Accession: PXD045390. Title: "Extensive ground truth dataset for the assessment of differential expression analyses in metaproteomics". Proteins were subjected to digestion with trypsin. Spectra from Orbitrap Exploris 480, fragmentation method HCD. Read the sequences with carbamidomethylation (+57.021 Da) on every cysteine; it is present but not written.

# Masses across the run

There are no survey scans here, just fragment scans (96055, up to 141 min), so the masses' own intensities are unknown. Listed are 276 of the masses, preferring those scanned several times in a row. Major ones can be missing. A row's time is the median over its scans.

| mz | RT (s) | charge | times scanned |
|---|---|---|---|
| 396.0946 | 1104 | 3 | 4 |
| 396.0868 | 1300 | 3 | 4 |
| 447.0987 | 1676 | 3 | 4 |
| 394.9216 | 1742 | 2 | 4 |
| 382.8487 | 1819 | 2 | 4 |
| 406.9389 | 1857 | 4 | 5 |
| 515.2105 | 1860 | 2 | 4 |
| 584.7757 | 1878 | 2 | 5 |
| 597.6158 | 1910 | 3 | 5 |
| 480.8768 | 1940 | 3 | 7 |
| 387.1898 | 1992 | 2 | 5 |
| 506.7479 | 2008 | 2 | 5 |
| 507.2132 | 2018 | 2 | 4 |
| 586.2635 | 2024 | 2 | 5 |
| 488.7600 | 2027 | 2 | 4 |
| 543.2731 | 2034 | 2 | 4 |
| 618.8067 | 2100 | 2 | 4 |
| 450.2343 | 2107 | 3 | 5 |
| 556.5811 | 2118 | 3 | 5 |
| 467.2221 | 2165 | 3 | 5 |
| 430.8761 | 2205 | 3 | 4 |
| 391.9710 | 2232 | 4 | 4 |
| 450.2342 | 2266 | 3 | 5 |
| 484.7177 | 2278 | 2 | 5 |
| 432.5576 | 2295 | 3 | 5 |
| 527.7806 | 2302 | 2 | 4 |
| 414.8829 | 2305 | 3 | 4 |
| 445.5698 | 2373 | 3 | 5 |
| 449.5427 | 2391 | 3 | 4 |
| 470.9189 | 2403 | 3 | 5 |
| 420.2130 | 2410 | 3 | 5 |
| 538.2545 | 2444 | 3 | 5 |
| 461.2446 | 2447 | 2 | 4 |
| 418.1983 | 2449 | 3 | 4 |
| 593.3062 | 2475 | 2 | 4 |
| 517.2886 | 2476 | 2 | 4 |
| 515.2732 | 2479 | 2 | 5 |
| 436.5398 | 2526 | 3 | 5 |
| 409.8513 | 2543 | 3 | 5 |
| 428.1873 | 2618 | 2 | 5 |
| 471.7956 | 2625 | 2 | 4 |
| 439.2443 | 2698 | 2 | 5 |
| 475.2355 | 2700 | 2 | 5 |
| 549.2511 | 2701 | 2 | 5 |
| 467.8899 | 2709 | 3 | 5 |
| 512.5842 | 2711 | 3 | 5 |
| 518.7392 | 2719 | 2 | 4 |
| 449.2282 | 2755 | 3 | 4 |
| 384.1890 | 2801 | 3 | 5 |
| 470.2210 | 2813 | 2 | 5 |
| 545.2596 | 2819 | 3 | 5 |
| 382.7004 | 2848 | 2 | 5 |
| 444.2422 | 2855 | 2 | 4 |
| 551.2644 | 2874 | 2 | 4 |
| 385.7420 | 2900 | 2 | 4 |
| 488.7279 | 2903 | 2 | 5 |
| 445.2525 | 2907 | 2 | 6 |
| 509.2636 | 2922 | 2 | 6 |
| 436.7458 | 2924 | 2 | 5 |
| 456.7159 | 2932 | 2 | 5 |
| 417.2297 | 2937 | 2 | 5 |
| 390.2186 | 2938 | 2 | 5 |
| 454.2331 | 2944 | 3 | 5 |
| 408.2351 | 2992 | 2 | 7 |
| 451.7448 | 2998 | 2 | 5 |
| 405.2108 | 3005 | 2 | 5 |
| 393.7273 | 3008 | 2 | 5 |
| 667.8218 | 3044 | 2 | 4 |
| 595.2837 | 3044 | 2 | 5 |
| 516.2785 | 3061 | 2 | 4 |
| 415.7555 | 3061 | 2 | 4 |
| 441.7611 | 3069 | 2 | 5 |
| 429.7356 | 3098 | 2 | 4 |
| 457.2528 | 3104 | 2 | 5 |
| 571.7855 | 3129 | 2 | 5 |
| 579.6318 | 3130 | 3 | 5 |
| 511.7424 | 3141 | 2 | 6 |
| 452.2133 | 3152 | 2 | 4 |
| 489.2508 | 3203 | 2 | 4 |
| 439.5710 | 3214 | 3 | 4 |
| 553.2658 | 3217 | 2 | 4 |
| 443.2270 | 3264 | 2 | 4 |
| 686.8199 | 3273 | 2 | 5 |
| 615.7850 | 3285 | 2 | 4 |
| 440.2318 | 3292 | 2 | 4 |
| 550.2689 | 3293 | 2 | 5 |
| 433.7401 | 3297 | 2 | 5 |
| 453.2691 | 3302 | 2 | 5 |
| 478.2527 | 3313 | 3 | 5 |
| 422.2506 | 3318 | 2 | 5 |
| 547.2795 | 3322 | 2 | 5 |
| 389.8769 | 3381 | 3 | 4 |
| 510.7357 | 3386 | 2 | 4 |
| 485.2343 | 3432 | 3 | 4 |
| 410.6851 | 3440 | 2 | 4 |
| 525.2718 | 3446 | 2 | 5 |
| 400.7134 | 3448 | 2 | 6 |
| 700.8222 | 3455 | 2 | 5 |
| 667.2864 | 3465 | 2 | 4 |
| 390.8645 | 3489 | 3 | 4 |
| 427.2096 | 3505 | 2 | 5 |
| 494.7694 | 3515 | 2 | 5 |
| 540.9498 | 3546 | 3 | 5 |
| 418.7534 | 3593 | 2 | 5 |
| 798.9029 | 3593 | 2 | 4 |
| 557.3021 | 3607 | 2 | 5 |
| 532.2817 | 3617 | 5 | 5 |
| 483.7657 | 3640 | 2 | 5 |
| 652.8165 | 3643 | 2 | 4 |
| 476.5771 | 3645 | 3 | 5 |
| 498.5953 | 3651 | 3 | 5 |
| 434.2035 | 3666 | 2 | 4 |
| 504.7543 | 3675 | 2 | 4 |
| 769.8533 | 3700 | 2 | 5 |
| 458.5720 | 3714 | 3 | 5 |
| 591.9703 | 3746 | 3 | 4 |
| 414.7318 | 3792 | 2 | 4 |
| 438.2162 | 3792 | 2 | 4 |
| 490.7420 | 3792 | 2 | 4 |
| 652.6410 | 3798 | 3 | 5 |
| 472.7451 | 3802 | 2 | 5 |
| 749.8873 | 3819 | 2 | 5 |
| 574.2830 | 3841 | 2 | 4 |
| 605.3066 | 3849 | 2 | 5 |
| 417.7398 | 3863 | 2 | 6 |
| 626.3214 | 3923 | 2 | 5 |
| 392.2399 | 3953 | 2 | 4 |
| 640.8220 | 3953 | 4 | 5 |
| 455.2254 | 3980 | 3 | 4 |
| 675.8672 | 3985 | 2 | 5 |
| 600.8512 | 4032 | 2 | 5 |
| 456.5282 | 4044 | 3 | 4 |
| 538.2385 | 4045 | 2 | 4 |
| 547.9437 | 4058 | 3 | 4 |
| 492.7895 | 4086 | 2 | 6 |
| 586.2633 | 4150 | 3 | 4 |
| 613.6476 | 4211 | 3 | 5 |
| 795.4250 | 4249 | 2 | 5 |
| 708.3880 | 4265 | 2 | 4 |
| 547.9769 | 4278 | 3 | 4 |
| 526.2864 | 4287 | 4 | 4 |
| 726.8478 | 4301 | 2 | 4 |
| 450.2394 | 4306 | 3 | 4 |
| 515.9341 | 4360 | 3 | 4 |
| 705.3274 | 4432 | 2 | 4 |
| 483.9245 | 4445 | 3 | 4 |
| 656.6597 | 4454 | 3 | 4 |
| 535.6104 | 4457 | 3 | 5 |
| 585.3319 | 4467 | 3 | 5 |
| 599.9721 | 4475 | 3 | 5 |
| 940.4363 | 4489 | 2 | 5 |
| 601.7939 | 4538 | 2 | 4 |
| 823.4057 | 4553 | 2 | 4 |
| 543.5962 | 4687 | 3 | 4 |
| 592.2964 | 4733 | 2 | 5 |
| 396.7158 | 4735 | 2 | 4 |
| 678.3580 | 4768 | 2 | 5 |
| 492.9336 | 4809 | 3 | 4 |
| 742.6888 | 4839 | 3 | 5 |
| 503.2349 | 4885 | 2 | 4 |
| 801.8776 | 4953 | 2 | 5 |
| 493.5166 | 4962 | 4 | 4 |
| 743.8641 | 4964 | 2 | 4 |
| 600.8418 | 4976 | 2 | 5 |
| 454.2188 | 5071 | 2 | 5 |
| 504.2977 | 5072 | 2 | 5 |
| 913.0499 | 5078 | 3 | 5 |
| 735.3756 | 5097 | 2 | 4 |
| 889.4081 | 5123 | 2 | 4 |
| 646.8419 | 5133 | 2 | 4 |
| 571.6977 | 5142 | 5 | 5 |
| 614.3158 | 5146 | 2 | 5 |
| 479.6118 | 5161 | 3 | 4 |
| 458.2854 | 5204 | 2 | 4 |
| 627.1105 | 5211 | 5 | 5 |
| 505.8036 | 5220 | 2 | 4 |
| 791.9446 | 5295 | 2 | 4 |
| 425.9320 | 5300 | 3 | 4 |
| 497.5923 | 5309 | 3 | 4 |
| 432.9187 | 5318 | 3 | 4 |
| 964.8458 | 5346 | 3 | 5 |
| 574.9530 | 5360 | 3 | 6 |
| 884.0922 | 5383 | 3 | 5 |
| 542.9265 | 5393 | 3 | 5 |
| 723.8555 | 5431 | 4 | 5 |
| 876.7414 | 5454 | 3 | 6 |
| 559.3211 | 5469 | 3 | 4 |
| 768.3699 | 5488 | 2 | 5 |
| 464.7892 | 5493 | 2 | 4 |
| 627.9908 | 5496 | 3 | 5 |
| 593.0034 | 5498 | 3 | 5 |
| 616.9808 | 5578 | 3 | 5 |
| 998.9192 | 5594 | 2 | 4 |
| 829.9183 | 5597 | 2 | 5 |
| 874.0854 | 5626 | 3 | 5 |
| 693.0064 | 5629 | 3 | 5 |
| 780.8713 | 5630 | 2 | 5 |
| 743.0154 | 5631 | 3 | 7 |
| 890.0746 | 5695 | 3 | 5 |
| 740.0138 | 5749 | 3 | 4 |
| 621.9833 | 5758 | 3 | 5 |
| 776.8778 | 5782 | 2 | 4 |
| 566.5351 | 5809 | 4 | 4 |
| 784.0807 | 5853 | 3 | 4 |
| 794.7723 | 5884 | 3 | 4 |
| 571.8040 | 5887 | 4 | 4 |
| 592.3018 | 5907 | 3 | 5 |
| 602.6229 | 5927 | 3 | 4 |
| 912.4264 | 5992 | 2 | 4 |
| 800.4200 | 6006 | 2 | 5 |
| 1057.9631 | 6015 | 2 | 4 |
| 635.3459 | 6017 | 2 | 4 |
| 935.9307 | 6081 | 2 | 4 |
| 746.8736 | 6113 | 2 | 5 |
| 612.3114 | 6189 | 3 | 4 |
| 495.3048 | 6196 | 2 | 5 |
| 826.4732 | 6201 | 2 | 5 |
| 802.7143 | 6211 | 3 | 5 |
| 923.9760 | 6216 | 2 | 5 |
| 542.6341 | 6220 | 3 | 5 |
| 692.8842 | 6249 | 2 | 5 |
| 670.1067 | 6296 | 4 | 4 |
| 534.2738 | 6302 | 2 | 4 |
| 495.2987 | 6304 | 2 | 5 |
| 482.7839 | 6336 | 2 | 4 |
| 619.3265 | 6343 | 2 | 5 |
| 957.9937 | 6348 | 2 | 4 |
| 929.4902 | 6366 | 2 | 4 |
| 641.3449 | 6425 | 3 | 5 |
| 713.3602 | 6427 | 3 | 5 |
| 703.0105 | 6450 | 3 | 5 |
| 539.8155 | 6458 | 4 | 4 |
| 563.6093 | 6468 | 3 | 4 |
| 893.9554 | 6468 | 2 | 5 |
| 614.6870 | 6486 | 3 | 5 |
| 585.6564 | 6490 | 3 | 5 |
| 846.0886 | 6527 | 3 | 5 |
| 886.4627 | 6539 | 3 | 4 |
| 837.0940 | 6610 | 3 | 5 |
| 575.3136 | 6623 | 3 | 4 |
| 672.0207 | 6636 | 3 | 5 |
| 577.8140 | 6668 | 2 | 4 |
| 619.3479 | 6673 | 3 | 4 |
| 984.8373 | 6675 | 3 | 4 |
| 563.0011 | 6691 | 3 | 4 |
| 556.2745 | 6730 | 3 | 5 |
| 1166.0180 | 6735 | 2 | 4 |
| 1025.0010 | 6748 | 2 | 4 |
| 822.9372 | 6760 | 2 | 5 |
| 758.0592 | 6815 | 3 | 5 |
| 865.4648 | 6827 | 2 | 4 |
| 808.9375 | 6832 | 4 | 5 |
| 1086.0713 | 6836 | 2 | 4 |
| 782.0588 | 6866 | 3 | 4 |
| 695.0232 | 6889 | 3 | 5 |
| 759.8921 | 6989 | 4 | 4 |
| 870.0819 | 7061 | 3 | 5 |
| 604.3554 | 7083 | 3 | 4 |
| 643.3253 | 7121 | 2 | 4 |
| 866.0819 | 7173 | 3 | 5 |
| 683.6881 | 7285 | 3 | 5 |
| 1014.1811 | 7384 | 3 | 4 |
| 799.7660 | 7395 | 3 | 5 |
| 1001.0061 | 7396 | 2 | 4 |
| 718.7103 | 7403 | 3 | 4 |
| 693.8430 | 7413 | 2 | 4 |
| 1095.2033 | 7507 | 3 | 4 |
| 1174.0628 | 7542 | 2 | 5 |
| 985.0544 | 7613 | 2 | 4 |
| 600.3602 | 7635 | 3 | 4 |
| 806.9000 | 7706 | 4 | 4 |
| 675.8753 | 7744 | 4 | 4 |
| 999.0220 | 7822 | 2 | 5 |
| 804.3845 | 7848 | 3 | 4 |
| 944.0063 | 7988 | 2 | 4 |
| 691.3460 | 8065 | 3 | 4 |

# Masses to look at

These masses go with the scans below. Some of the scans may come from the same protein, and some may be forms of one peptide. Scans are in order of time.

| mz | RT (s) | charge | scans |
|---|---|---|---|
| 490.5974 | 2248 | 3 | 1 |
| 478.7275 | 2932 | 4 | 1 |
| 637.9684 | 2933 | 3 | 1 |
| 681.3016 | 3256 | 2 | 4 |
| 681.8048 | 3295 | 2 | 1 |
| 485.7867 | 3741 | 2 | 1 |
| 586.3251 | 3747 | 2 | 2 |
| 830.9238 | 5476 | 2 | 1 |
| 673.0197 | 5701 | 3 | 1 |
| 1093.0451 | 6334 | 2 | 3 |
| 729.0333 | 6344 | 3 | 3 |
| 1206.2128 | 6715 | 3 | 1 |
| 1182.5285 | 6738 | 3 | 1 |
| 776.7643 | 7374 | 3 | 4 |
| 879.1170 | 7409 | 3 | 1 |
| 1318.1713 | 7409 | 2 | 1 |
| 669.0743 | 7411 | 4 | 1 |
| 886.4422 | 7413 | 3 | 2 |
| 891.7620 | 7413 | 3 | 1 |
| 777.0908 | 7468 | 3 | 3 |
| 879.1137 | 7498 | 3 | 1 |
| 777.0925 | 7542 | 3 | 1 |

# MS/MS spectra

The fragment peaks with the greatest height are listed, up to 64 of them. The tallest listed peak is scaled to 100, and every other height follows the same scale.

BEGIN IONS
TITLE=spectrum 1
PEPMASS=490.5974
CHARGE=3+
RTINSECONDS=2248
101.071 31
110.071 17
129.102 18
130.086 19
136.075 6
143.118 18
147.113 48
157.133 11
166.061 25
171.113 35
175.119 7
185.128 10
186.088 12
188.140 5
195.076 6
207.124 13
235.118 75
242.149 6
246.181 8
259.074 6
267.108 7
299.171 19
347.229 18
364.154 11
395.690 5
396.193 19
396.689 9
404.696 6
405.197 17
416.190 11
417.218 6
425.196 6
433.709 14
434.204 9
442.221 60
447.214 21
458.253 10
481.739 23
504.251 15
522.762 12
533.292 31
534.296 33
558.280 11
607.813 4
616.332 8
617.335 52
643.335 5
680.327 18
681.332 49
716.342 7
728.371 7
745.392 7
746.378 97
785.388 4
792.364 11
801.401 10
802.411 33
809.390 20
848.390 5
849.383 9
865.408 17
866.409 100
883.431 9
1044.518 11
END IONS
Putative peptide: no reliable match
Part of the spectrum fits: LGQM(ox)GETVK, 2+, precursor 489.75. Ions: y1 147.113, b2 171.113, y2 246.181, b3 299.171, y3 347.229, y5 533.292, y6 680.327, y8 865.408

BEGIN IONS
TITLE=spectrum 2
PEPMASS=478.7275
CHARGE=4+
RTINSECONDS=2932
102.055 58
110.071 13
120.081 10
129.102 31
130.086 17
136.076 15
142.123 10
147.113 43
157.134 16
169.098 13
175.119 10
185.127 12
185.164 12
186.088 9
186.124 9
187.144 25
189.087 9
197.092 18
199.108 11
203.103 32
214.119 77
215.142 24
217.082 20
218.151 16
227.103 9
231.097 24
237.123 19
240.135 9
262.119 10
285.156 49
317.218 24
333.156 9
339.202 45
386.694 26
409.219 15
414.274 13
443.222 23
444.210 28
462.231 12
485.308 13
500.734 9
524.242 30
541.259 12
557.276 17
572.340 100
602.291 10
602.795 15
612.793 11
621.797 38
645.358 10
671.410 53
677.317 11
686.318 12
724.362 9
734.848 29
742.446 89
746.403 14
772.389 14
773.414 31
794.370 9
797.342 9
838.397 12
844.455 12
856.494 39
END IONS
Putative peptide: LTDNPEEIDCRHDGIK [99%]
Assigned peaks: {"102.055": "immonium E", "110.071": "immonium H", "129.102": "y1-H2O", "130.086": "y1-NH3", "147.113": "y1", "187.144": "a2", "215.142": "b2", "285.156": "y5++", "317.218": "y3", "443.222": "y7++", "444.210": "b4", "500.734": "y8++", "524.242": "b5-NH3", "541.259": "b5", "557.276": "y9++", "612.793": "y10-H2O++", "621.797": "y10++", "677.317": "y11-H2O++", "686.318": "y11++", "734.848": "y12++"}
Likely interfering peptide: VNAVSAGPIK, 2+, precursor 478.28. Ions: b2 214.119, y4 414.274, y5 485.308, y6 572.340, y7 671.410, y8 742.446, y9 856.494

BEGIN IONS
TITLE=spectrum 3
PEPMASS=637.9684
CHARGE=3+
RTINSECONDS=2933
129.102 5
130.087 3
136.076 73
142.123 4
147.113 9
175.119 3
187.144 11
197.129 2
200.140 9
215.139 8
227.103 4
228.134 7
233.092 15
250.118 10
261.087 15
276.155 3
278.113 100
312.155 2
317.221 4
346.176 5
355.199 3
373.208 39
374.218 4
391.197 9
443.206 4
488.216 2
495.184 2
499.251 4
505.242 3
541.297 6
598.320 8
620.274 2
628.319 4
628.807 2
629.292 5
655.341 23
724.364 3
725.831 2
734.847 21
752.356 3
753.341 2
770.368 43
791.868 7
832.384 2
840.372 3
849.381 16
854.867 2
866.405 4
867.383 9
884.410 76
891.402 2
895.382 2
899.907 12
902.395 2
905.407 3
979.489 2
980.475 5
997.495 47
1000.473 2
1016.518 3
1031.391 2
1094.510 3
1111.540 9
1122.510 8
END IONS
Same neutral mass as scan 2, in a different charge state and at about the same time. The peaks in common include scan 2's b2, y1, y3 and y12++.
Putative peptide: LTDNPEEIDCRHDGIK [90%]
Assigned peaks: {"129.102": "y1-H2O", "130.087": "y1-NH3", "147.113": "y1", "187.144": "a2", "197.129": "b2-H2O", "215.139": "b2", "312.155": "b3-H2O", "317.221": "y3", "734.847": "y12++", "791.868": "y13++", "840.372": "y14-H2O++", "849.381": "y14++", "899.907": "y15++", "1000.473": "y8"}

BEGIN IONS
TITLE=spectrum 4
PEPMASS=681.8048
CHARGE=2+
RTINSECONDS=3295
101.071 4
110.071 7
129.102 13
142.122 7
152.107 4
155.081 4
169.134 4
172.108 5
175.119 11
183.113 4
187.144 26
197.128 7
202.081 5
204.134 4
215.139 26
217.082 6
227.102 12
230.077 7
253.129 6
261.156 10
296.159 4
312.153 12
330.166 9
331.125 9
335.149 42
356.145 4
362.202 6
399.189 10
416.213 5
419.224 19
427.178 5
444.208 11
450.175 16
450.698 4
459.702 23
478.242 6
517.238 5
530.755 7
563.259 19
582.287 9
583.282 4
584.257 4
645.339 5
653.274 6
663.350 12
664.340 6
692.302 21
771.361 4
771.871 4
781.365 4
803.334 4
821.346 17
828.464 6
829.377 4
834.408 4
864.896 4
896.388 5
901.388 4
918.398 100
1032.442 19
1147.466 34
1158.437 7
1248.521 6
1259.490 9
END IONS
Putative peptide: LTDNPEEIDCR picked at isotope +1 [99%]
Assigned peaks: {"175.119": "y1", "187.144": "a2", "197.128": "b2-H2O", "202.081": "DN-CO internal", "215.139": "b2", "217.082": "TD internal", "227.102": "PE internal", "230.077": "DN internal", "312.153": "b3-H2O", "330.166": "b3", "331.125": "TDN internal", "335.149": "y2", "356.145": "PEE internal", "416.213": "a4", "427.178": "b4-NH3", "444.208": "b4", "450.175": "y3", "450.698": "y7-H2O++", "459.702": "y7++", "563.259": "y4", "584.257": "PEEID internal", "653.274": "b6-NH3", "692.302": "y5", "803.334": "y6-H2O", "821.346": "y6", "918.398": "y7", "1032.442": "y8", "1147.466": "y9", "1248.521": "y10"}

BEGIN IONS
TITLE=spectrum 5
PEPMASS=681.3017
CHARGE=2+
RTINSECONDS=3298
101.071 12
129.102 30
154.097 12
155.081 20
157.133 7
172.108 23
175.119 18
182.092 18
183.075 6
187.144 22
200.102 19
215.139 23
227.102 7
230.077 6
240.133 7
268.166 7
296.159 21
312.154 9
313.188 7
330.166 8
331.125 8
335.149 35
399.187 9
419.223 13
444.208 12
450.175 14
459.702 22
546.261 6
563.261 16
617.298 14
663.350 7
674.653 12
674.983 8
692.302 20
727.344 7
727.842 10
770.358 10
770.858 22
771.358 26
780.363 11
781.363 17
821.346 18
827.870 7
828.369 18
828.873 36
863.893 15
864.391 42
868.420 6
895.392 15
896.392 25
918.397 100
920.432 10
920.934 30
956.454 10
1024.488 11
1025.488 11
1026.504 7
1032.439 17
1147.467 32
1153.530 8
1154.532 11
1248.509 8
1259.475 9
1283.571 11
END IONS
Relative to scan 2, this peptide measures about 550.29 Da lighter. Shared peaks include that scan's b2 and b4. Moved by the same mass, divided by the ion's charge: that scan's y12++ to 459.702 (y7++ here).
Putative peptide: LTDNPEEIDCR [99%]
Assigned peaks: {"175.119": "y1", "187.144": "a2", "215.139": "b2", "312.154": "b3-H2O", "330.166": "b3", "331.125": "TDN internal", "335.149": "y2", "444.208": "b4", "450.175": "y3", "459.702": "y7++", "563.261": "y4", "692.302": "y5", "821.346": "y6", "918.397": "y7", "1032.439": "y8", "1147.467": "y9", "1248.509": "y10"}

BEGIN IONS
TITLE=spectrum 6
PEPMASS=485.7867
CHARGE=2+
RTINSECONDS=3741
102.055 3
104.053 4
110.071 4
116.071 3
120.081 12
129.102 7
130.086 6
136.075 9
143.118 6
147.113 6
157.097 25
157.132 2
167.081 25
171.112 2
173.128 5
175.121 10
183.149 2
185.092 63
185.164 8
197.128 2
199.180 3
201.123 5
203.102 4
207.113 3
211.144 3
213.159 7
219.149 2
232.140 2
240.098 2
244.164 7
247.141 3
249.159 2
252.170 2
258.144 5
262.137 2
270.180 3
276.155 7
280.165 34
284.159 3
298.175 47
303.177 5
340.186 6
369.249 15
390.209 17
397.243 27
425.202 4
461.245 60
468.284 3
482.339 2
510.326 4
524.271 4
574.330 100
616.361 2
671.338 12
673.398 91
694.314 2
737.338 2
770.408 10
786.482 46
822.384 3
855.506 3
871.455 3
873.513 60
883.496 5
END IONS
Putative peptide: PSIVIASAGR [99%]
Assigned peaks: {"157.097": "a2", "167.081": "b2-H2O", "173.128": "SI-CO internal", "175.121": "y1", "185.092": "b2", "185.164": "IV-CO internal", "201.123": "SI internal", "213.159": "IV internal", "232.140": "y2", "270.180": "a3", "280.165": "b3-H2O", "298.175": "b3", "303.177": "y3", "369.249": "a4", "390.209": "y4", "397.243": "b4", "461.245": "y5", "510.326": "b5", "574.330": "y6", "673.398": "y7", "786.482": "y8", "855.506": "y9-H2O", "873.513": "y9"}

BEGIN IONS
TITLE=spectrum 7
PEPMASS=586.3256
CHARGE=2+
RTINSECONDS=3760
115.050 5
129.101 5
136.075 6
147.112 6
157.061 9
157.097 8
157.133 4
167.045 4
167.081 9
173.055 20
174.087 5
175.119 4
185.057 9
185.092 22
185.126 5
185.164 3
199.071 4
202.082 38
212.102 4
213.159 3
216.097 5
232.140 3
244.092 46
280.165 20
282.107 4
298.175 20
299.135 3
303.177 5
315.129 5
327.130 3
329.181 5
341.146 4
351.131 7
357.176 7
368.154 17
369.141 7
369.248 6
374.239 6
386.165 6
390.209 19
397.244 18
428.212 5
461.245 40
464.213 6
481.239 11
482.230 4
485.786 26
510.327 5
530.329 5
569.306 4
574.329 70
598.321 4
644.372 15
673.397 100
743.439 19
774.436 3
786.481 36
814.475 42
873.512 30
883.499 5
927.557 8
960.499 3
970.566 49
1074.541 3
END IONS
Compared with scan 6, the neutral mass is about 201.08 Da heavier. The peaks in common include that scan's y2, y3, y4, y5, y6, y7, y8 and y9. Moved by the same mass: scan 6's b2 to 386.165 (b4 here), b4 to 598.321 (b6 here).
Putative peptide: SNPSIVIASAGR [99%]
Assigned peaks: {"157.097": "PS-CO internal", "157.133": "IA-CO internal", "167.081": "PS-H2O internal", "174.087": "a2", "175.119": "y1", "185.057": "b2-NH3", "185.092": "PS internal", "185.126": "IA internal", "185.164": "IV-CO internal", "202.082": "b2", "212.102": "NP internal", "213.159": "IV internal", "216.097": "SAG internal", "232.140": "y2", "280.165": "PSI-H2O internal", "282.107": "b3-NH3", "298.175": "PSI internal", "299.135": "b3", "303.177": "y3", "368.154": "b4-H2O", "369.141": "b4-NH3", "386.165": "b4", "390.209": "y4", "397.244": "PSIV internal", "461.245": "y5", "481.239": "b5-H2O", "485.786": "y10++", "510.327": "PSIVI internal", "574.329": "y6", "598.321": "b6", "673.397": "y7", "786.481": "y8", "873.512": "y9", "970.566": "y10"}

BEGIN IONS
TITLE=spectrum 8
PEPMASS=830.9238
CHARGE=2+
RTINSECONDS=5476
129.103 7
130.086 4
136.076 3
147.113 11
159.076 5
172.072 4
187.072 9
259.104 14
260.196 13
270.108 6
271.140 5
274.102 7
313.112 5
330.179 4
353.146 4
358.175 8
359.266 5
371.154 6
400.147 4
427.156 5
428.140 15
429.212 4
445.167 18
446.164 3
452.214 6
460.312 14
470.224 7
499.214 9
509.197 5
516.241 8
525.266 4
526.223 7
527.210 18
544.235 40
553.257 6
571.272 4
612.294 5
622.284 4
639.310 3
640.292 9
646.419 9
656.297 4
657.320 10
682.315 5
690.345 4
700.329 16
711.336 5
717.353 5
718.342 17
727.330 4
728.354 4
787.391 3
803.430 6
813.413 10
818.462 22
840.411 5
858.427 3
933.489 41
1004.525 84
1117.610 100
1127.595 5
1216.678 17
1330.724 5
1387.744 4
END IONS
Putative peptide: DASGNVLADGDSVTVIK [99%]
Assigned peaks: {"129.103": "y1-H2O", "130.086": "y1-NH3", "147.113": "y1", "159.076": "a2", "172.072": "GN internal", "187.072": "b2", "259.104": "SGN internal", "260.196": "y2", "271.140": "GNV internal", "274.102": "b3", "313.112": "b4-H2O", "359.266": "y3", "427.156": "b5-H2O", "428.140": "b5-NH3", "445.167": "b5", "460.312": "y4", "516.241": "a6", "526.223": "b6-H2O", "527.210": "b6-NH3", "544.235": "b6", "639.310": "b7-H2O", "640.292": "b7-NH3", "646.419": "y6", "657.320": "b7", "711.336": "b8-NH3", "728.354": "b8", "818.462": "y8", "933.489": "y9", "1004.525": "y10", "1117.610": "y11", "1216.678": "y12", "1330.724": "y13", "1387.744": "y14"}

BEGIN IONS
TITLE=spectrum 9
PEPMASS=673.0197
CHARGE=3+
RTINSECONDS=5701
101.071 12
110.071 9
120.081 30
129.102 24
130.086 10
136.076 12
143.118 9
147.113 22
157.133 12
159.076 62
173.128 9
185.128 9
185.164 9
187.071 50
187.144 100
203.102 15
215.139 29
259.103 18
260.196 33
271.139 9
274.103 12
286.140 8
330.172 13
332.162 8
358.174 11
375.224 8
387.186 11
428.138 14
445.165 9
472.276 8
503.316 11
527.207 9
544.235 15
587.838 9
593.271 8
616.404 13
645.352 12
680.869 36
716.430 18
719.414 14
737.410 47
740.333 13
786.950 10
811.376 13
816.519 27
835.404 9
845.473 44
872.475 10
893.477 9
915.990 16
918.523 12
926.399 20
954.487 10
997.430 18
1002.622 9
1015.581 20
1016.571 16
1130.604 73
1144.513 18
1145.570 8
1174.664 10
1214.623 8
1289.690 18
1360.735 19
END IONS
Relative to scan 8, this peptide measures about 356.20 Da heavier. The peaks in common include scan 8's b2, b3, b5, b6, y1 and y2. Shifted by that mass: that scan's y4 to 816.519 (y7 here), y6 to 1002.622 (y9 here), y8 to 1174.664 (y11 here), y9 to 1289.690 (y12 here), y10 to 1360.735 (y13 here).
Putative peptide: DASGNVLADGDSVTVIKDLK [99%]
Assigned peaks: {"129.102": "y1-H2O", "130.086": "y1-NH3", "147.113": "y1", "157.133": "LA-CO internal", "159.076": "a2", "185.128": "LA internal", "187.071": "b2", "259.103": "SGN internal", "260.196": "y2", "271.139": "GNV internal", "274.103": "b3", "358.174": "SGNV internal", "375.224": "y3", "428.138": "b5-NH3", "445.165": "b5", "503.316": "y4", "527.207": "b6-NH3", "544.235": "b6", "587.838": "y11++", "616.404": "y5", "645.352": "y12++", "680.869": "y13++", "737.410": "y14++", "786.950": "y15++", "816.519": "y7", "872.475": "y17++", "915.990": "y18++", "997.430": "b11-H2O", "1002.622": "y9", "1174.664": "y11", "1289.690": "y12", "1360.735": "y13"}
Likely interfering peptide: TIDGIETLANGIK, 2+, precursor 672.87. Ions: b2 215.139, b4 387.186, y7 716.430, y8 845.473, y10 1015.581, y11 1130.604

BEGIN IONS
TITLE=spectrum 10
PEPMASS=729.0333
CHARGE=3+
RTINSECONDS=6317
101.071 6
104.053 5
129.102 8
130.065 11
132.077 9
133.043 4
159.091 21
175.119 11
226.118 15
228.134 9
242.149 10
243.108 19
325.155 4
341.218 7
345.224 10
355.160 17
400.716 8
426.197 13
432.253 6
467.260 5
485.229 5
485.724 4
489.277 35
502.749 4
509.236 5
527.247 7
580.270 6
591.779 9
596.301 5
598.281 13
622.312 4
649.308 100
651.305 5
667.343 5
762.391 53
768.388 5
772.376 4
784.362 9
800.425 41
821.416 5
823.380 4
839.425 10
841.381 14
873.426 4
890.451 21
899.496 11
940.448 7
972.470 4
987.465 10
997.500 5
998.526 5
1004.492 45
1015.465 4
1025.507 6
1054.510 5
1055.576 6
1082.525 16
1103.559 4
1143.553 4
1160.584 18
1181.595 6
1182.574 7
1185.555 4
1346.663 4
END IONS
Putative peptide: AGIPQEATAWGVNQLCGSGLR [99%]
Assigned peaks: {"101.071": "a2", "133.043": "immonium C(cam)", "159.091": "immonium W", "175.119": "y1", "226.118": "PQ internal", "242.149": "b3", "243.108": "NQ internal", "325.155": "y6++", "345.224": "y3", "355.160": "PQE internal", "426.197": "PQEA internal", "432.253": "y4", "467.260": "b5", "489.277": "y5", "502.749": "y9++", "527.247": "PQEAT internal", "596.301": "b6", "598.281": "PQEATA internal", "649.308": "y6", "667.343": "b7", "762.391": "y7", "768.388": "b8", "821.416": "b9-H2O", "839.425": "b9", "873.426": "y8-NH3", "890.451": "y8", "972.470": "y18++", "987.465": "y9-NH3", "1004.492": "y9", "1025.507": "b10", "1082.525": "b11", "1103.559": "y10", "1143.553": "y11-NH3", "1160.584": "y11", "1181.595": "b12", "1346.663": "y12"}
Likely interfering peptide: VQLIGADGENMGVVPTDQALR, 3+, precursor 728.38. Ions: b2 228.134, b3 341.218, y7 800.425, y8 899.496, b10 997.500, y10 1055.576, b12 1185.555

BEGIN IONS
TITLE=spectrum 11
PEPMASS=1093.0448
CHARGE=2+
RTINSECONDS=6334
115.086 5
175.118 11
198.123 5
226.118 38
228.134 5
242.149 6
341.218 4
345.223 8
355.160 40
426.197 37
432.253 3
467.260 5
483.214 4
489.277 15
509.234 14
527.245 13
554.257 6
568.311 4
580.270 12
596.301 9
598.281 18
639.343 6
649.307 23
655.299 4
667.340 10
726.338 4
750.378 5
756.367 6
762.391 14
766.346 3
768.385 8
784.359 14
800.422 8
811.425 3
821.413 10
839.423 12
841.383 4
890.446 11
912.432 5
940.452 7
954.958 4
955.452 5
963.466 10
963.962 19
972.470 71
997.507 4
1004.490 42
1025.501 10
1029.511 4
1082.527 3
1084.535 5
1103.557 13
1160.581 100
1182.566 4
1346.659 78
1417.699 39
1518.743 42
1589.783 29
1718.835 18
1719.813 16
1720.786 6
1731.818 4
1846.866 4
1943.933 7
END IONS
Same neutral mass as scan 10, in a different charge state and at about the same time. Recurring here: scan 10's y6, y7, y8, y9, y10, y11, y12 and y18++.
Putative peptide: AGIPQEATAWGVNQLCGSGLR [99%]
Assigned peaks: {"175.118": "y1", "198.123": "PQ-CO internal", "226.118": "PQ internal", "242.149": "b3", "345.223": "y3", "355.160": "PQE internal", "426.197": "PQEA internal", "432.253": "y4", "467.260": "b5", "489.277": "y5", "527.245": "PQEAT internal", "568.311": "a6", "596.301": "b6", "598.281": "PQEATA internal", "639.343": "a7", "649.307": "y6", "667.340": "b7", "750.378": "b8-H2O", "762.391": "y7", "768.385": "b8", "811.425": "a9", "821.413": "b9-H2O", "839.423": "b9", "890.446": "y8", "963.466": "y18-H2O++", "963.962": "y18-NH3++", "972.470": "y18++", "997.507": "a10", "1004.490": "y9", "1025.501": "b10", "1082.527": "b11", "1084.535": "prec-NH3++", "1103.557": "y10", "1160.581": "y11", "1346.659": "y12", "1417.699": "y13", "1518.743": "y14", "1589.783": "y15", "1718.835": "y16", "1846.866": "y17", "1943.933": "y18"}

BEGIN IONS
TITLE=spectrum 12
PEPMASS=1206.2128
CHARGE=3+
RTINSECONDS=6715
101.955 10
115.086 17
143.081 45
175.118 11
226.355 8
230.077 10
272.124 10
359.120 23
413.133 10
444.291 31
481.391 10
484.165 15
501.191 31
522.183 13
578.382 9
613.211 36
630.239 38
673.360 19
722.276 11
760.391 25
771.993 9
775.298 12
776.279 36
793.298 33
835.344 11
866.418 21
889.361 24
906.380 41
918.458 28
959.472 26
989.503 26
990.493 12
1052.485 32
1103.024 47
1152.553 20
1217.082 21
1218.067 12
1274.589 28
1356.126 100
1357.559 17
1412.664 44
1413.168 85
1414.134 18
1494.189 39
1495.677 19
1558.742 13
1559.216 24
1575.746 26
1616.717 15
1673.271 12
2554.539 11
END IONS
Putative peptide: AAENDEYIYDEVTGEWRPASEMAASASGGDAVVR [99%]
Assigned peaks: {"115.086": "a2", "143.081": "b2", "175.118": "y1", "230.077": "ND internal", "272.124": "b3", "359.120": "END internal", "444.291": "y4", "484.165": "b5-NH3", "501.191": "b5", "522.183": "NDEY internal", "613.211": "b6-NH3", "630.239": "b6", "673.360": "y7", "760.391": "y8", "775.298": "b7-H2O", "776.279": "b7-NH3", "793.298": "b7", "866.418": "y18++", "889.361": "b8-NH3", "906.380": "b8", "918.458": "y10", "959.472": "y19++", "989.503": "y11", "1052.485": "y21++", "1103.024": "y22++", "1152.553": "y23++", "1217.082": "y24++", "1274.589": "y25++", "1356.126": "y26++", "1412.664": "y27++", "1413.168": "y27++ isotope", "1494.189": "y28++", "1558.742": "y29++", "1575.746": "y17", "1673.271": "y31++"}

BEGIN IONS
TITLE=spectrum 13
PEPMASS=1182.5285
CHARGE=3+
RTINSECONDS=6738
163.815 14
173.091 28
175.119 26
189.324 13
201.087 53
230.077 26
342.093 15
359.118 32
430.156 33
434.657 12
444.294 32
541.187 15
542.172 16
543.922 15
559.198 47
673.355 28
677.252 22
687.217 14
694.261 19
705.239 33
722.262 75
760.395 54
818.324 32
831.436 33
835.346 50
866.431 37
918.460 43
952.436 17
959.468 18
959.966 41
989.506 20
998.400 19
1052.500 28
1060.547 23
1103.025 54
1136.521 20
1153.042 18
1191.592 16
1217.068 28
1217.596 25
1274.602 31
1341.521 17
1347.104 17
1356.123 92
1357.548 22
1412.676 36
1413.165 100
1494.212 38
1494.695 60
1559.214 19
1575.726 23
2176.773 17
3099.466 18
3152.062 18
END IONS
Relative to scan 12, this peptide measures about 71.05 Da lighter. Recurring here: scan 12's y19++, y21++, y22++, y24++, y25++, y26++, y27++ and y28++. Shifted by that mass: scan 12's b6 to 559.198 (b5 here), b7 to 722.262 (b6 here), b8 to 835.346 (b7 here).
Putative peptide: AENDEYIYDEVTGEWRPASEMAASASGGDAVVR [99%]
Assigned peaks: {"173.091": "a2", "175.119": "y1", "201.087": "b2", "230.077": "ND internal", "359.118": "END internal", "430.156": "b4", "444.294": "y4", "541.187": "b5-H2O", "542.172": "b5-NH3", "559.198": "b5", "673.355": "y7", "705.239": "b6-NH3", "722.262": "b6", "760.395": "y8", "818.324": "b7-NH3", "831.436": "y9", "835.346": "b7", "866.431": "y18++", "918.460": "y10", "959.468": "y19++", "959.966": "y19++ isotope", "989.506": "y11", "998.400": "b8", "1052.500": "y21++", "1060.547": "y12", "1103.025": "y22++", "1191.592": "y13", "1217.068": "y24++", "1274.602": "y25++", "1347.104": "y26-H2O++", "1356.123": "y26++", "1412.676": "y27++", "1494.212": "y28++", "1575.726": "y17"}

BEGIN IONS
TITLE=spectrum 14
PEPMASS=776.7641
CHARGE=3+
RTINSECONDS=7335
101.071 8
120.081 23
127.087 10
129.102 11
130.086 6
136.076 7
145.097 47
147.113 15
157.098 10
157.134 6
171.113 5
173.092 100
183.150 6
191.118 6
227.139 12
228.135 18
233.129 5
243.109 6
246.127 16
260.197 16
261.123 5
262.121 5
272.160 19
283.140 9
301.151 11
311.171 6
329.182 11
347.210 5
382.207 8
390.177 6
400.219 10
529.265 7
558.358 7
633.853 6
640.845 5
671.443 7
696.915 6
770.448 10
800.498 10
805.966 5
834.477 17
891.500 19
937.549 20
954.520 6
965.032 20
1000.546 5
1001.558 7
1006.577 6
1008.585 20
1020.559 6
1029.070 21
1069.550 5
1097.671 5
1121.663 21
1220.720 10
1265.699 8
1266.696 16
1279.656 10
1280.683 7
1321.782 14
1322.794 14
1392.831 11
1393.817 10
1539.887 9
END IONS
Putative peptide: TAVGAFNGAFATVLAHELGAAVIK [99%]
Assigned peaks: {"120.081": "immonium F", "129.102": "y1-H2O", "130.086": "y1-NH3", "145.097": "a2", "147.113": "y1", "157.098": "VG internal", "171.113": "AV internal", "173.092": "b2", "228.135": "AVG internal", "243.109": "NGA internal", "260.197": "y2", "272.160": "b3", "311.171": "b4-H2O", "329.182": "b4", "382.207": "b5-H2O", "390.177": "GAFN internal", "400.219": "b5", "558.358": "y6", "671.443": "y7", "696.915": "y14++", "770.448": "y15++", "805.966": "y16++", "834.477": "y17++", "891.500": "y18++", "937.549": "y9", "965.032": "y19++", "1000.546": "y20++", "1008.585": "y10", "1029.070": "y21++", "1121.663": "y11", "1321.782": "y13", "1322.794": "y13 isotope", "1392.831": "y14", "1539.887": "y15"}

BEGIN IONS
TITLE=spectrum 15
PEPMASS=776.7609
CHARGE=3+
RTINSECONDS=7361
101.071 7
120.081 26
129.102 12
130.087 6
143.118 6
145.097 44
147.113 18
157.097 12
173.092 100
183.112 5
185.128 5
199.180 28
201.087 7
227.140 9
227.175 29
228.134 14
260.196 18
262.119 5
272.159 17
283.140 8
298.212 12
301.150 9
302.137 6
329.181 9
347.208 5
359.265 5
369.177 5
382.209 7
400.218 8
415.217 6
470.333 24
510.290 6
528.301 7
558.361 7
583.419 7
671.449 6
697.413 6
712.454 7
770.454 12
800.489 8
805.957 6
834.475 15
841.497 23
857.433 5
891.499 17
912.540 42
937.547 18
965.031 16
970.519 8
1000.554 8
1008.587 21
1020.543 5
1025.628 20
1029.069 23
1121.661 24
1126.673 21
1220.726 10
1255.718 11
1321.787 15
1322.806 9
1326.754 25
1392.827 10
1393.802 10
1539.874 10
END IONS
The same precursor as scan 14 and at about the same time. The peaks in common include that scan's y15, y15++, y16++, y17++, y18++, y19++, y20++ and y21++.
Putative peptide: TAVGAFNGAFATVLAHELGAAVIK [99%]
Assigned peaks: {"120.081": "immonium F", "129.102": "y1-H2O", "130.087": "y1-NH3", "145.097": "a2", "147.113": "y1", "157.097": "VG internal", "173.092": "b2", "185.128": "LA internal", "228.134": "AVG internal", "260.196": "y2", "262.119": "FN internal", "272.159": "b3", "329.181": "b4", "359.265": "y3", "382.209": "b5-H2O", "400.218": "b5", "558.361": "y6", "671.449": "y7", "770.454": "y15++", "800.489": "y8", "805.957": "y16++", "834.475": "y17++", "891.499": "y18++", "937.547": "y9", "965.031": "y19++", "1000.554": "y20++", "1008.587": "y10", "1020.543": "y21-NH3++", "1029.069": "y21++", "1121.661": "y11", "1220.726": "y12", "1321.787": "y13", "1392.827": "y14", "1539.874": "y15"}
Likely interfering peptide: LLAETLAEELPLLK, 2+, precursor 776.96. Ions: b2 227.175, b3 298.212, y4 470.333, b5 528.301, y5 583.419, y7 841.497, y8 912.540, y9 1025.628, y10 1126.673, y11 1255.718, y12 1326.754

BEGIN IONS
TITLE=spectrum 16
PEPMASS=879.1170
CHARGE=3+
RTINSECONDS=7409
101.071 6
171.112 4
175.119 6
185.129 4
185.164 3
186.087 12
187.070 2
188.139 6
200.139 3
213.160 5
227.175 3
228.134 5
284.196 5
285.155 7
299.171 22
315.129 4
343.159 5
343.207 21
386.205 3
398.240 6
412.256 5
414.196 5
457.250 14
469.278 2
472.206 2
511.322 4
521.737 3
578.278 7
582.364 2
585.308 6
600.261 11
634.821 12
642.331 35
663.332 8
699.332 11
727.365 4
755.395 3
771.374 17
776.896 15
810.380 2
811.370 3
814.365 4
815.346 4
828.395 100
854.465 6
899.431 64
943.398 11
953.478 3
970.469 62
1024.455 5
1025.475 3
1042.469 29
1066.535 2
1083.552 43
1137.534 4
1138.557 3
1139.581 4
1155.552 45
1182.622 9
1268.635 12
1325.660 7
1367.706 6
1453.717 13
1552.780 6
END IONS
Putative peptide: AGVDAGEVDEVILGQVLAAGEGQNPAR [99%]
Assigned peaks: {"101.071": "a2", "171.112": "LG internal", "175.119": "y1", "185.129": "LA internal", "185.164": "VI-CO internal", "186.087": "GQ internal", "187.070": "DA internal", "200.139": "a3", "213.160": "VI internal", "227.175": "IL internal", "228.134": "b3", "284.196": "ILG internal", "285.155": "GQV internal", "299.171": "LGQ internal", "315.129": "EGQ internal", "343.159": "b4", "343.207": "y3", "386.205": "a5", "398.240": "LGQV internal", "412.256": "ILGQ internal", "414.196": "b5", "457.250": "y4", "585.308": "y5", "600.261": "b7", "642.331": "y6", "699.332": "b8", "771.374": "y7", "810.380": "y8-H2O", "811.370": "y8-NH3", "814.365": "b9", "828.395": "y8", "899.431": "y9", "943.398": "b10", "970.469": "y10", "1024.455": "b11-H2O", "1042.469": "b11", "1066.535": "y11-NH3", "1083.552": "y11", "1137.534": "b12-H2O", "1155.552": "b12", "1182.622": "y12", "1268.635": "b13", "1325.660": "b14", "1367.706": "y14", "1453.717": "b15", "1552.780": "b16"}

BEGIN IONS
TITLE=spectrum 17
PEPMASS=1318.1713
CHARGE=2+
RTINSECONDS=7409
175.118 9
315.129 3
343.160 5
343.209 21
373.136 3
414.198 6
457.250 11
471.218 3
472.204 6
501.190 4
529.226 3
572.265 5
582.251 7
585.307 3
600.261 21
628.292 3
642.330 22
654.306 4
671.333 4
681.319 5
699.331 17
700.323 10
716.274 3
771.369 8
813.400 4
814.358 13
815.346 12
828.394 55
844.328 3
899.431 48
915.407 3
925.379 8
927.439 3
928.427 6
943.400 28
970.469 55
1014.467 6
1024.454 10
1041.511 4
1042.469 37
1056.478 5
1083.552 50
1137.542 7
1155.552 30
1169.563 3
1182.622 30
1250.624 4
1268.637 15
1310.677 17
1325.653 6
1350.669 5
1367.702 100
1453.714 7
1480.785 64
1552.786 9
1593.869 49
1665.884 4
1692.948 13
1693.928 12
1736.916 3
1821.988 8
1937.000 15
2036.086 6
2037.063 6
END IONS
The same neutral mass as scan 16, at another charge and at about the same time. Shared peaks include that scan's y6, y7, y8, y9, y10, y11, y12 and y14.
Putative peptide: AGVDAGEVDEVILGQVLAAGEGQNPAR [99%]
Assigned peaks: {"175.118": "y1", "315.129": "EGQ internal", "343.160": "b4", "343.209": "y3", "373.136": "DAGE internal", "414.198": "b5", "457.250": "y4", "471.218": "b6", "572.265": "a7", "582.251": "b7-H2O", "585.307": "y5", "600.261": "b7", "642.330": "y6", "671.333": "a8", "681.319": "b8-H2O", "699.331": "b8", "771.369": "y7", "814.358": "b9", "828.394": "y8", "899.431": "y9", "915.407": "a10", "925.379": "b10-H2O", "943.400": "b10", "970.469": "y10", "1014.467": "a11", "1024.454": "b11-H2O", "1042.469": "b11", "1083.552": "y11", "1137.542": "b12-H2O", "1155.552": "b12", "1182.622": "y12", "1250.624": "b13-H2O", "1268.637": "b13", "1310.677": "y13", "1325.653": "b14", "1350.669": "y14-NH3", "1367.702": "y14", "1453.714": "b15", "1480.785": "y15", "1552.786": "b16", "1593.869": "y16", "1665.884": "b17", "1692.948": "y17", "1736.916": "b18", "1821.988": "y18", "1937.000": "y19", "2036.086": "y20"}

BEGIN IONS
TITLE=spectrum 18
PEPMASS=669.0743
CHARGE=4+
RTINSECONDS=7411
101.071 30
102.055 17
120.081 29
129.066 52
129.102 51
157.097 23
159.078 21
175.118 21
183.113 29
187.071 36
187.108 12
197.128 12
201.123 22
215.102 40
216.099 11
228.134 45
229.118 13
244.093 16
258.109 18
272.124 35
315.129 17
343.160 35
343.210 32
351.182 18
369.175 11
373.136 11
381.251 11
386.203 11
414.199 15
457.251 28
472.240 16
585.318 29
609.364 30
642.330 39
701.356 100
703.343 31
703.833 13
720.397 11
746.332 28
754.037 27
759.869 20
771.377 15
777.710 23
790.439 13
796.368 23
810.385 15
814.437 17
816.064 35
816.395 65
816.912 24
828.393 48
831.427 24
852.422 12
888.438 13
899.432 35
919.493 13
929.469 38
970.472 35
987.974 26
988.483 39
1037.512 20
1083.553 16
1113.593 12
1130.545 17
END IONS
Against scan 16, this peptide measures about 37.94 Da heavier. Shared peaks include that scan's y3, y4, y6, y7, y8, y9, y10 and y11.
Putative peptide: AGVDAGEVDEVILGQVLAAGEGQNPAR plus a calcium ion in place of two protons (+37.947 Da), site not determined [90%]
Assigned peaks: {"101.071": "a2", "102.055": "immonium E", "129.066": "b2", "175.118": "y1", "228.134": "b3", "244.093": "DAG internal", "258.109": "AGE internal", "272.124": "GVD internal", "315.129": "EGQ internal", "343.160": "b4", "343.210": "y3", "373.136": "DAGE internal", "386.203": "a5", "414.199": "b5", "457.251": "y4", "642.330": "y6", "771.377": "y7", "810.385": "y8-H2O", "828.393": "y8", "899.432": "y9", "970.472": "y10", "987.974": "y19++", "988.483": "y19++ isotope", "1037.512": "y20++", "1083.553": "y11", "1130.545": "y22++"}

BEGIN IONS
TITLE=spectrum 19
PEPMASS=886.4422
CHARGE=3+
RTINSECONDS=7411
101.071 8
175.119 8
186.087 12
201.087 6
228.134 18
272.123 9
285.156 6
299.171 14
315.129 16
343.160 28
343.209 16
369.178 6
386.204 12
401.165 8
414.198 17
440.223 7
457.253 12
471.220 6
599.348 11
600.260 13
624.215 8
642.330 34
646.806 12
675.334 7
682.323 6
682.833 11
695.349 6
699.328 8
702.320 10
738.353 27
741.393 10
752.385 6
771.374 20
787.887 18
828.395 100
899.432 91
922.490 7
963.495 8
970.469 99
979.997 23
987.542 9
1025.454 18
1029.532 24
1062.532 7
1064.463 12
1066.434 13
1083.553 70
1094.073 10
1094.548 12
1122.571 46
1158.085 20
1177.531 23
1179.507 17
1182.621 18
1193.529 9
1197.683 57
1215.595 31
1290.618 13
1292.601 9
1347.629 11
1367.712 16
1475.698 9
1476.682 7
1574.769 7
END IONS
Against scan 16, this peptide measures about 21.98 Da heavier. The peaks in common include that scan's y6, y7, y8, y9, y10, y11, y12 and y14. Shifted by that mass: that scan's b12 to 1177.531, b13 to 1290.618, b14 to 1347.629, b15 to 1475.698, b16 to 1574.769.
Putative peptide: AGVDAGEVDEVILGQVLAAGEGQNPAR + a sodium ion in place of a proton (+21.982 Da) (site open) [90%]
Assigned peaks: {"101.071": "a2", "175.119": "y1", "186.087": "GQ internal", "228.134": "b3", "272.123": "GVD internal", "285.156": "GQV internal", "299.171": "LGQ internal", "315.129": "EGQ internal", "343.160": "b4", "343.209": "y3", "386.204": "a5", "401.165": "GEVD internal", "414.198": "b5", "440.223": "y4-NH3", "457.253": "y4", "471.220": "b6", "600.260": "b7", "642.330": "y6", "699.328": "b8", "771.374": "y7", "828.395": "y8", "899.432": "y9", "922.490": "y18++", "970.469": "y10", "979.997": "y19++", "1029.532": "y20++", "1083.553": "y11", "1122.571": "y22++", "1158.085": "y23++", "1177.531": "b12", "1182.621": "y12", "1215.595": "y24++", "1290.618": "b13", "1347.629": "b14", "1367.712": "y14", "1475.698": "b15", "1574.769": "b16"}

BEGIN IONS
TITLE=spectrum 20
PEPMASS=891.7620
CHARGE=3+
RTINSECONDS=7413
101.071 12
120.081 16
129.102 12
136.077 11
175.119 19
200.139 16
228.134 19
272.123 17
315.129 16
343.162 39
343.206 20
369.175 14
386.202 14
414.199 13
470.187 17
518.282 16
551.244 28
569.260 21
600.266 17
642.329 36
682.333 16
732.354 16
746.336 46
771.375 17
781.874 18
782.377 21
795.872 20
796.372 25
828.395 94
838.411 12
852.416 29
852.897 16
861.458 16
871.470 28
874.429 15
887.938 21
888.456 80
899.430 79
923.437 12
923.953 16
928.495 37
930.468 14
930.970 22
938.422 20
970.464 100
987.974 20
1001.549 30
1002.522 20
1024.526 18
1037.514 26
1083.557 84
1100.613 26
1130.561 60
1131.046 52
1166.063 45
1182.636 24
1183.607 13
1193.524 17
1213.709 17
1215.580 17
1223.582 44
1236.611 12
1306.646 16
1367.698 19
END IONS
The same neutral mass as scan 18, at another charge and at about the same time. A modification may sit on another residue here, which would move the fragments between the two sites. Recurring here: that scan's y7, y8, y9, y10, y11, y19++, y20++ and y22++.
Putative peptide: AGVDAGEVDEVILGQVLAAGEGQNPAR and a calcium ion in place of two protons (+37.947 Da), position not fixed by the fragments [90%]
Assigned peaks: {"101.071": "a2", "175.119": "y1", "200.139": "a3", "228.134": "b3", "272.123": "GVD internal", "315.129": "EGQ internal", "343.162": "b4", "343.206": "y3", "386.202": "a5", "414.199": "b5", "600.266": "b7", "642.329": "y6", "771.375": "y7", "828.395": "y8", "899.430": "y9", "930.468": "y18++", "930.970": "y18++ isotope", "970.464": "y10", "987.974": "y19++", "1037.514": "y20++", "1083.557": "y11", "1130.561": "y22++", "1166.063": "y23++", "1182.636": "y12", "1223.582": "y24++", "1367.698": "y14"}

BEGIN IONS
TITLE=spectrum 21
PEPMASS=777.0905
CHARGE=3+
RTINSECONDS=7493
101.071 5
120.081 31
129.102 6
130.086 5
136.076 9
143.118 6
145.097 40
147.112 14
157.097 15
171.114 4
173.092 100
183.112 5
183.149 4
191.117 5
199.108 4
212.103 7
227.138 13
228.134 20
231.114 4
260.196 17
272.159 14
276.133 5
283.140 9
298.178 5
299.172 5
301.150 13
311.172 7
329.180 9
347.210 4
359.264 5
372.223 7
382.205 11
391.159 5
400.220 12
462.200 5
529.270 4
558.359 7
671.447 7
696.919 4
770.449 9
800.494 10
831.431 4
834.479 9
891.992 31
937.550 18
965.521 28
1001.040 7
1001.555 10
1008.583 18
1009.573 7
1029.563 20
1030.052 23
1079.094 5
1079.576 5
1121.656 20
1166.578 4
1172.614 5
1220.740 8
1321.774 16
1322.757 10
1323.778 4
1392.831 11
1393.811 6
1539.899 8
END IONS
Relative to scan 14, the neutral mass is about 0.98 Da heavier. Shared peaks include that scan's y10, y11, y13, y14, y14++, y15, y15++ and y17++. Shifted by that mass, divided by the ion's charge: that scan's y18++ to 891.992, y19++ to 965.521, y20++ to 1001.040, y21++ to 1029.563.
Putative peptide: TAVGAFN(deam)GAFATVLAHELGAAVIK [99%]
Assigned peaks: {"120.081": "immonium F", "129.102": "y1-H2O", "130.086": "y1-NH3", "143.118": "AV-CO internal", "145.097": "a2", "147.112": "y1", "157.097": "VG internal", "171.114": "AV internal", "173.092": "b2", "228.134": "AVG internal", "260.196": "y2", "272.159": "b3", "276.133": "GAF internal", "299.172": "AVGA internal", "311.172": "b4-H2O", "329.180": "b4", "359.264": "y3", "372.223": "a5", "382.205": "b5-H2O", "391.159": "GAFN(deam) internal", "400.220": "b5", "529.270": "b6-H2O", "558.359": "y6", "671.447": "y7", "696.919": "y14++", "770.449": "y15++", "800.494": "y8", "834.479": "y17++", "891.992": "y18++", "937.550": "y9", "965.521": "y19++", "1001.040": "y20++", "1008.583": "y10", "1029.563": "y21++", "1079.094": "y22++", "1121.656": "y11", "1220.740": "y12", "1321.774": "y13", "1392.831": "y14", "1539.899": "y15"}

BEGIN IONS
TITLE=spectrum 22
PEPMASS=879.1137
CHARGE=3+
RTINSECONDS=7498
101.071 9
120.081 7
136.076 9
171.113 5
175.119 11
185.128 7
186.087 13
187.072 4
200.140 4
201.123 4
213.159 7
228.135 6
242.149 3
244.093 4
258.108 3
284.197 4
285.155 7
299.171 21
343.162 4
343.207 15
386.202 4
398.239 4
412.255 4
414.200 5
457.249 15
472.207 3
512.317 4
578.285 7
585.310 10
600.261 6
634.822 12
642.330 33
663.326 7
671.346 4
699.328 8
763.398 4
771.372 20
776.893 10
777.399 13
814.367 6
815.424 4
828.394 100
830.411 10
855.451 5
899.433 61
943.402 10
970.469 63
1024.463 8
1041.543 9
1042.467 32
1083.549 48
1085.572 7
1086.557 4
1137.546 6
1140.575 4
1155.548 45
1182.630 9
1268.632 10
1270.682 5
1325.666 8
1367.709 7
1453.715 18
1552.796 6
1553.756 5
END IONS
Same neutral mass as scan 17, at another charge. Recurring here: scan 17's y6, y7, y8, y9, y10, y11, y12 and y14.
Putative peptide: AGVDAGEVDEVILGQVLAAGEGQNPAR [99%]
Assigned peaks: {"101.071": "a2", "171.113": "LG internal", "175.119": "y1", "185.128": "LA internal", "186.087": "GQ internal", "187.072": "DA internal", "200.140": "a3", "213.159": "VI internal", "228.135": "b3", "244.093": "DAG internal", "258.108": "AGE internal", "284.197": "ILG internal", "285.155": "GQV internal", "299.171": "LGQ internal", "343.162": "b4", "343.207": "y3", "386.202": "a5", "398.239": "LGQV internal", "412.255": "ILGQ internal", "414.200": "b5", "457.249": "y4", "585.310": "y5", "600.261": "b7", "642.330": "y6", "699.328": "b8", "771.372": "y7", "814.367": "b9", "828.394": "y8", "899.433": "y9", "943.402": "b10", "970.469": "y10", "1024.463": "b11-H2O", "1042.467": "b11", "1083.549": "y11", "1137.546": "b12-H2O", "1155.548": "b12", "1182.630": "y12", "1268.632": "b13", "1325.666": "b14", "1367.709": "y14", "1453.715": "b15", "1552.796": "b16"}

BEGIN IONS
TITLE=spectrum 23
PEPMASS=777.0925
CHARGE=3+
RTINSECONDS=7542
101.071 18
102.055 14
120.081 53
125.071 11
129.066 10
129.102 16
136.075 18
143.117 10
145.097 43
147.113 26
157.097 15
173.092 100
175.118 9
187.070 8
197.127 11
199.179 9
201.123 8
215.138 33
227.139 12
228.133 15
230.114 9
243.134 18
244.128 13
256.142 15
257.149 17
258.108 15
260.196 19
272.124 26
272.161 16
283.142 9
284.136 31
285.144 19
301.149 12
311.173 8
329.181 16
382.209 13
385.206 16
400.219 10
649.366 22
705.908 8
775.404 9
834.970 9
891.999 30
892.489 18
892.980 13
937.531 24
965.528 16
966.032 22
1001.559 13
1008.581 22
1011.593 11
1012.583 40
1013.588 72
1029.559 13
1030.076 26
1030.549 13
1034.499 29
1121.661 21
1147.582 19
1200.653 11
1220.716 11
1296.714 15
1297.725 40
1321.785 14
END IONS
Putative peptide: TAVGAFN(deam)GAFATVLAHELGAAVIK [50%]
Assigned peaks: {"102.055": "immonium E", "120.081": "immonium F", "129.102": "y1-H2O", "145.097": "a2", "147.113": "y1", "173.092": "b2", "228.133": "AVG internal", "260.196": "y2", "272.161": "b3", "311.173": "b4-H2O", "329.181": "b4", "382.209": "b5-H2O", "400.219": "b5", "891.999": "y18++", "937.531": "y9", "965.528": "y19++", "966.032": "y19++ isotope", "1008.581": "y10", "1029.559": "y21++", "1121.661": "y11", "1220.716": "y12", "1321.785": "y13"}

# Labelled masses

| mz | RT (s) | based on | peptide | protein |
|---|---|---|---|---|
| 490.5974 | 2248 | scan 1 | unassigned | - |
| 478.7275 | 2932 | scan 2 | LTDNPEEIDCRHDGIK | phnA |
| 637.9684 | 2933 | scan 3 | LTDNPEEIDCRHDGIK | phnA |
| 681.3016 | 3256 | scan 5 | LTDNPEEIDCR | phnA |
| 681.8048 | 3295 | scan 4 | LTDNPEEIDCR picked at isotope +1 | phnA |
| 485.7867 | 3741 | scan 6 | PSIVIASAGR | phaA |
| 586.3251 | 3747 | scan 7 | SNPSIVIASAGR | phaA |
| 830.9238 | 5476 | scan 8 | DASGNVLADGDSVTVIK | phnA |
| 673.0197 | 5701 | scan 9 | DASGNVLADGDSVTVIKDLK | phnA |
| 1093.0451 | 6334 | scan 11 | AGIPQEATAWGVNQLCGSGLR | phaA |
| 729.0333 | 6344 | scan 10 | AGIPQEATAWGVNQLCGSGLR | phaA |
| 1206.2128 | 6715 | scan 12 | AAENDEYIYDEVTGEWRPASEMAASASGGDAVVR | phnA |
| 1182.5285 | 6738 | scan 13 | AENDEYIYDEVTGEWRPASEMAASASGGDAVVR | phnA |
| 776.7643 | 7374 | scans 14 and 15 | TAVGAFNGAFATVLAHELGAAVIK | phaA |
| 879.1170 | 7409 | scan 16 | AGVDAGEVDEVILGQVLAAGEGQNPAR | phaA |
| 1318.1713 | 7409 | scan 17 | AGVDAGEVDEVILGQVLAAGEGQNPAR | phaA |
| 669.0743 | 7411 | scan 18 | AGVDAGEVDEVILGQVLAAGEGQNPAR + a calcium ion in place of two protons (+37.947 Da) (site open) | phaA |
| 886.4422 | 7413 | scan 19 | AGVDAGEVDEVILGQVLAAGEGQNPAR plus a sodium ion in place of a proton (+21.982 Da), site not determined | phaA |
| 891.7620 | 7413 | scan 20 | AGVDAGEVDEVILGQVLAAGEGQNPAR plus a calcium ion in place of two protons (+37.947 Da), site not determined | phaA |
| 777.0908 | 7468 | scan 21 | TAVGAFN(deam)GAFATVLAHELGAAVIK | phaA |
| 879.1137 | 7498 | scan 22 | AGVDAGEVDEVILGQVLAAGEGQNPAR | phaA |
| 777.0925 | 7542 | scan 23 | TAVGAFN(deam)GAFATVLAHELGAAVIK (only a guess) | phaA, if the peptide is right |

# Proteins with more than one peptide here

- Scans 2, 3, 4, 5, 8, 9, 12 and 13: 6 peptides of Polybetahydroxybutyrate synthesis PhnA protein (phnA, Q1M7I6, Rhizobium johnstonii). These scans cover residues 2-55 and 74-89 of its 101 residues.
- Scans 6, 7, 10, 11, 14, 15, 16, 17, 18, 19, 20, 21 and 22: 5 peptides of Beta-ketothiolase (phaA, Q1MAD4, Rhizobium johnstonii). These scans cover residues 2-37, 43-69 and 75-95 of its 393 residues. Scan 23 may belong here too.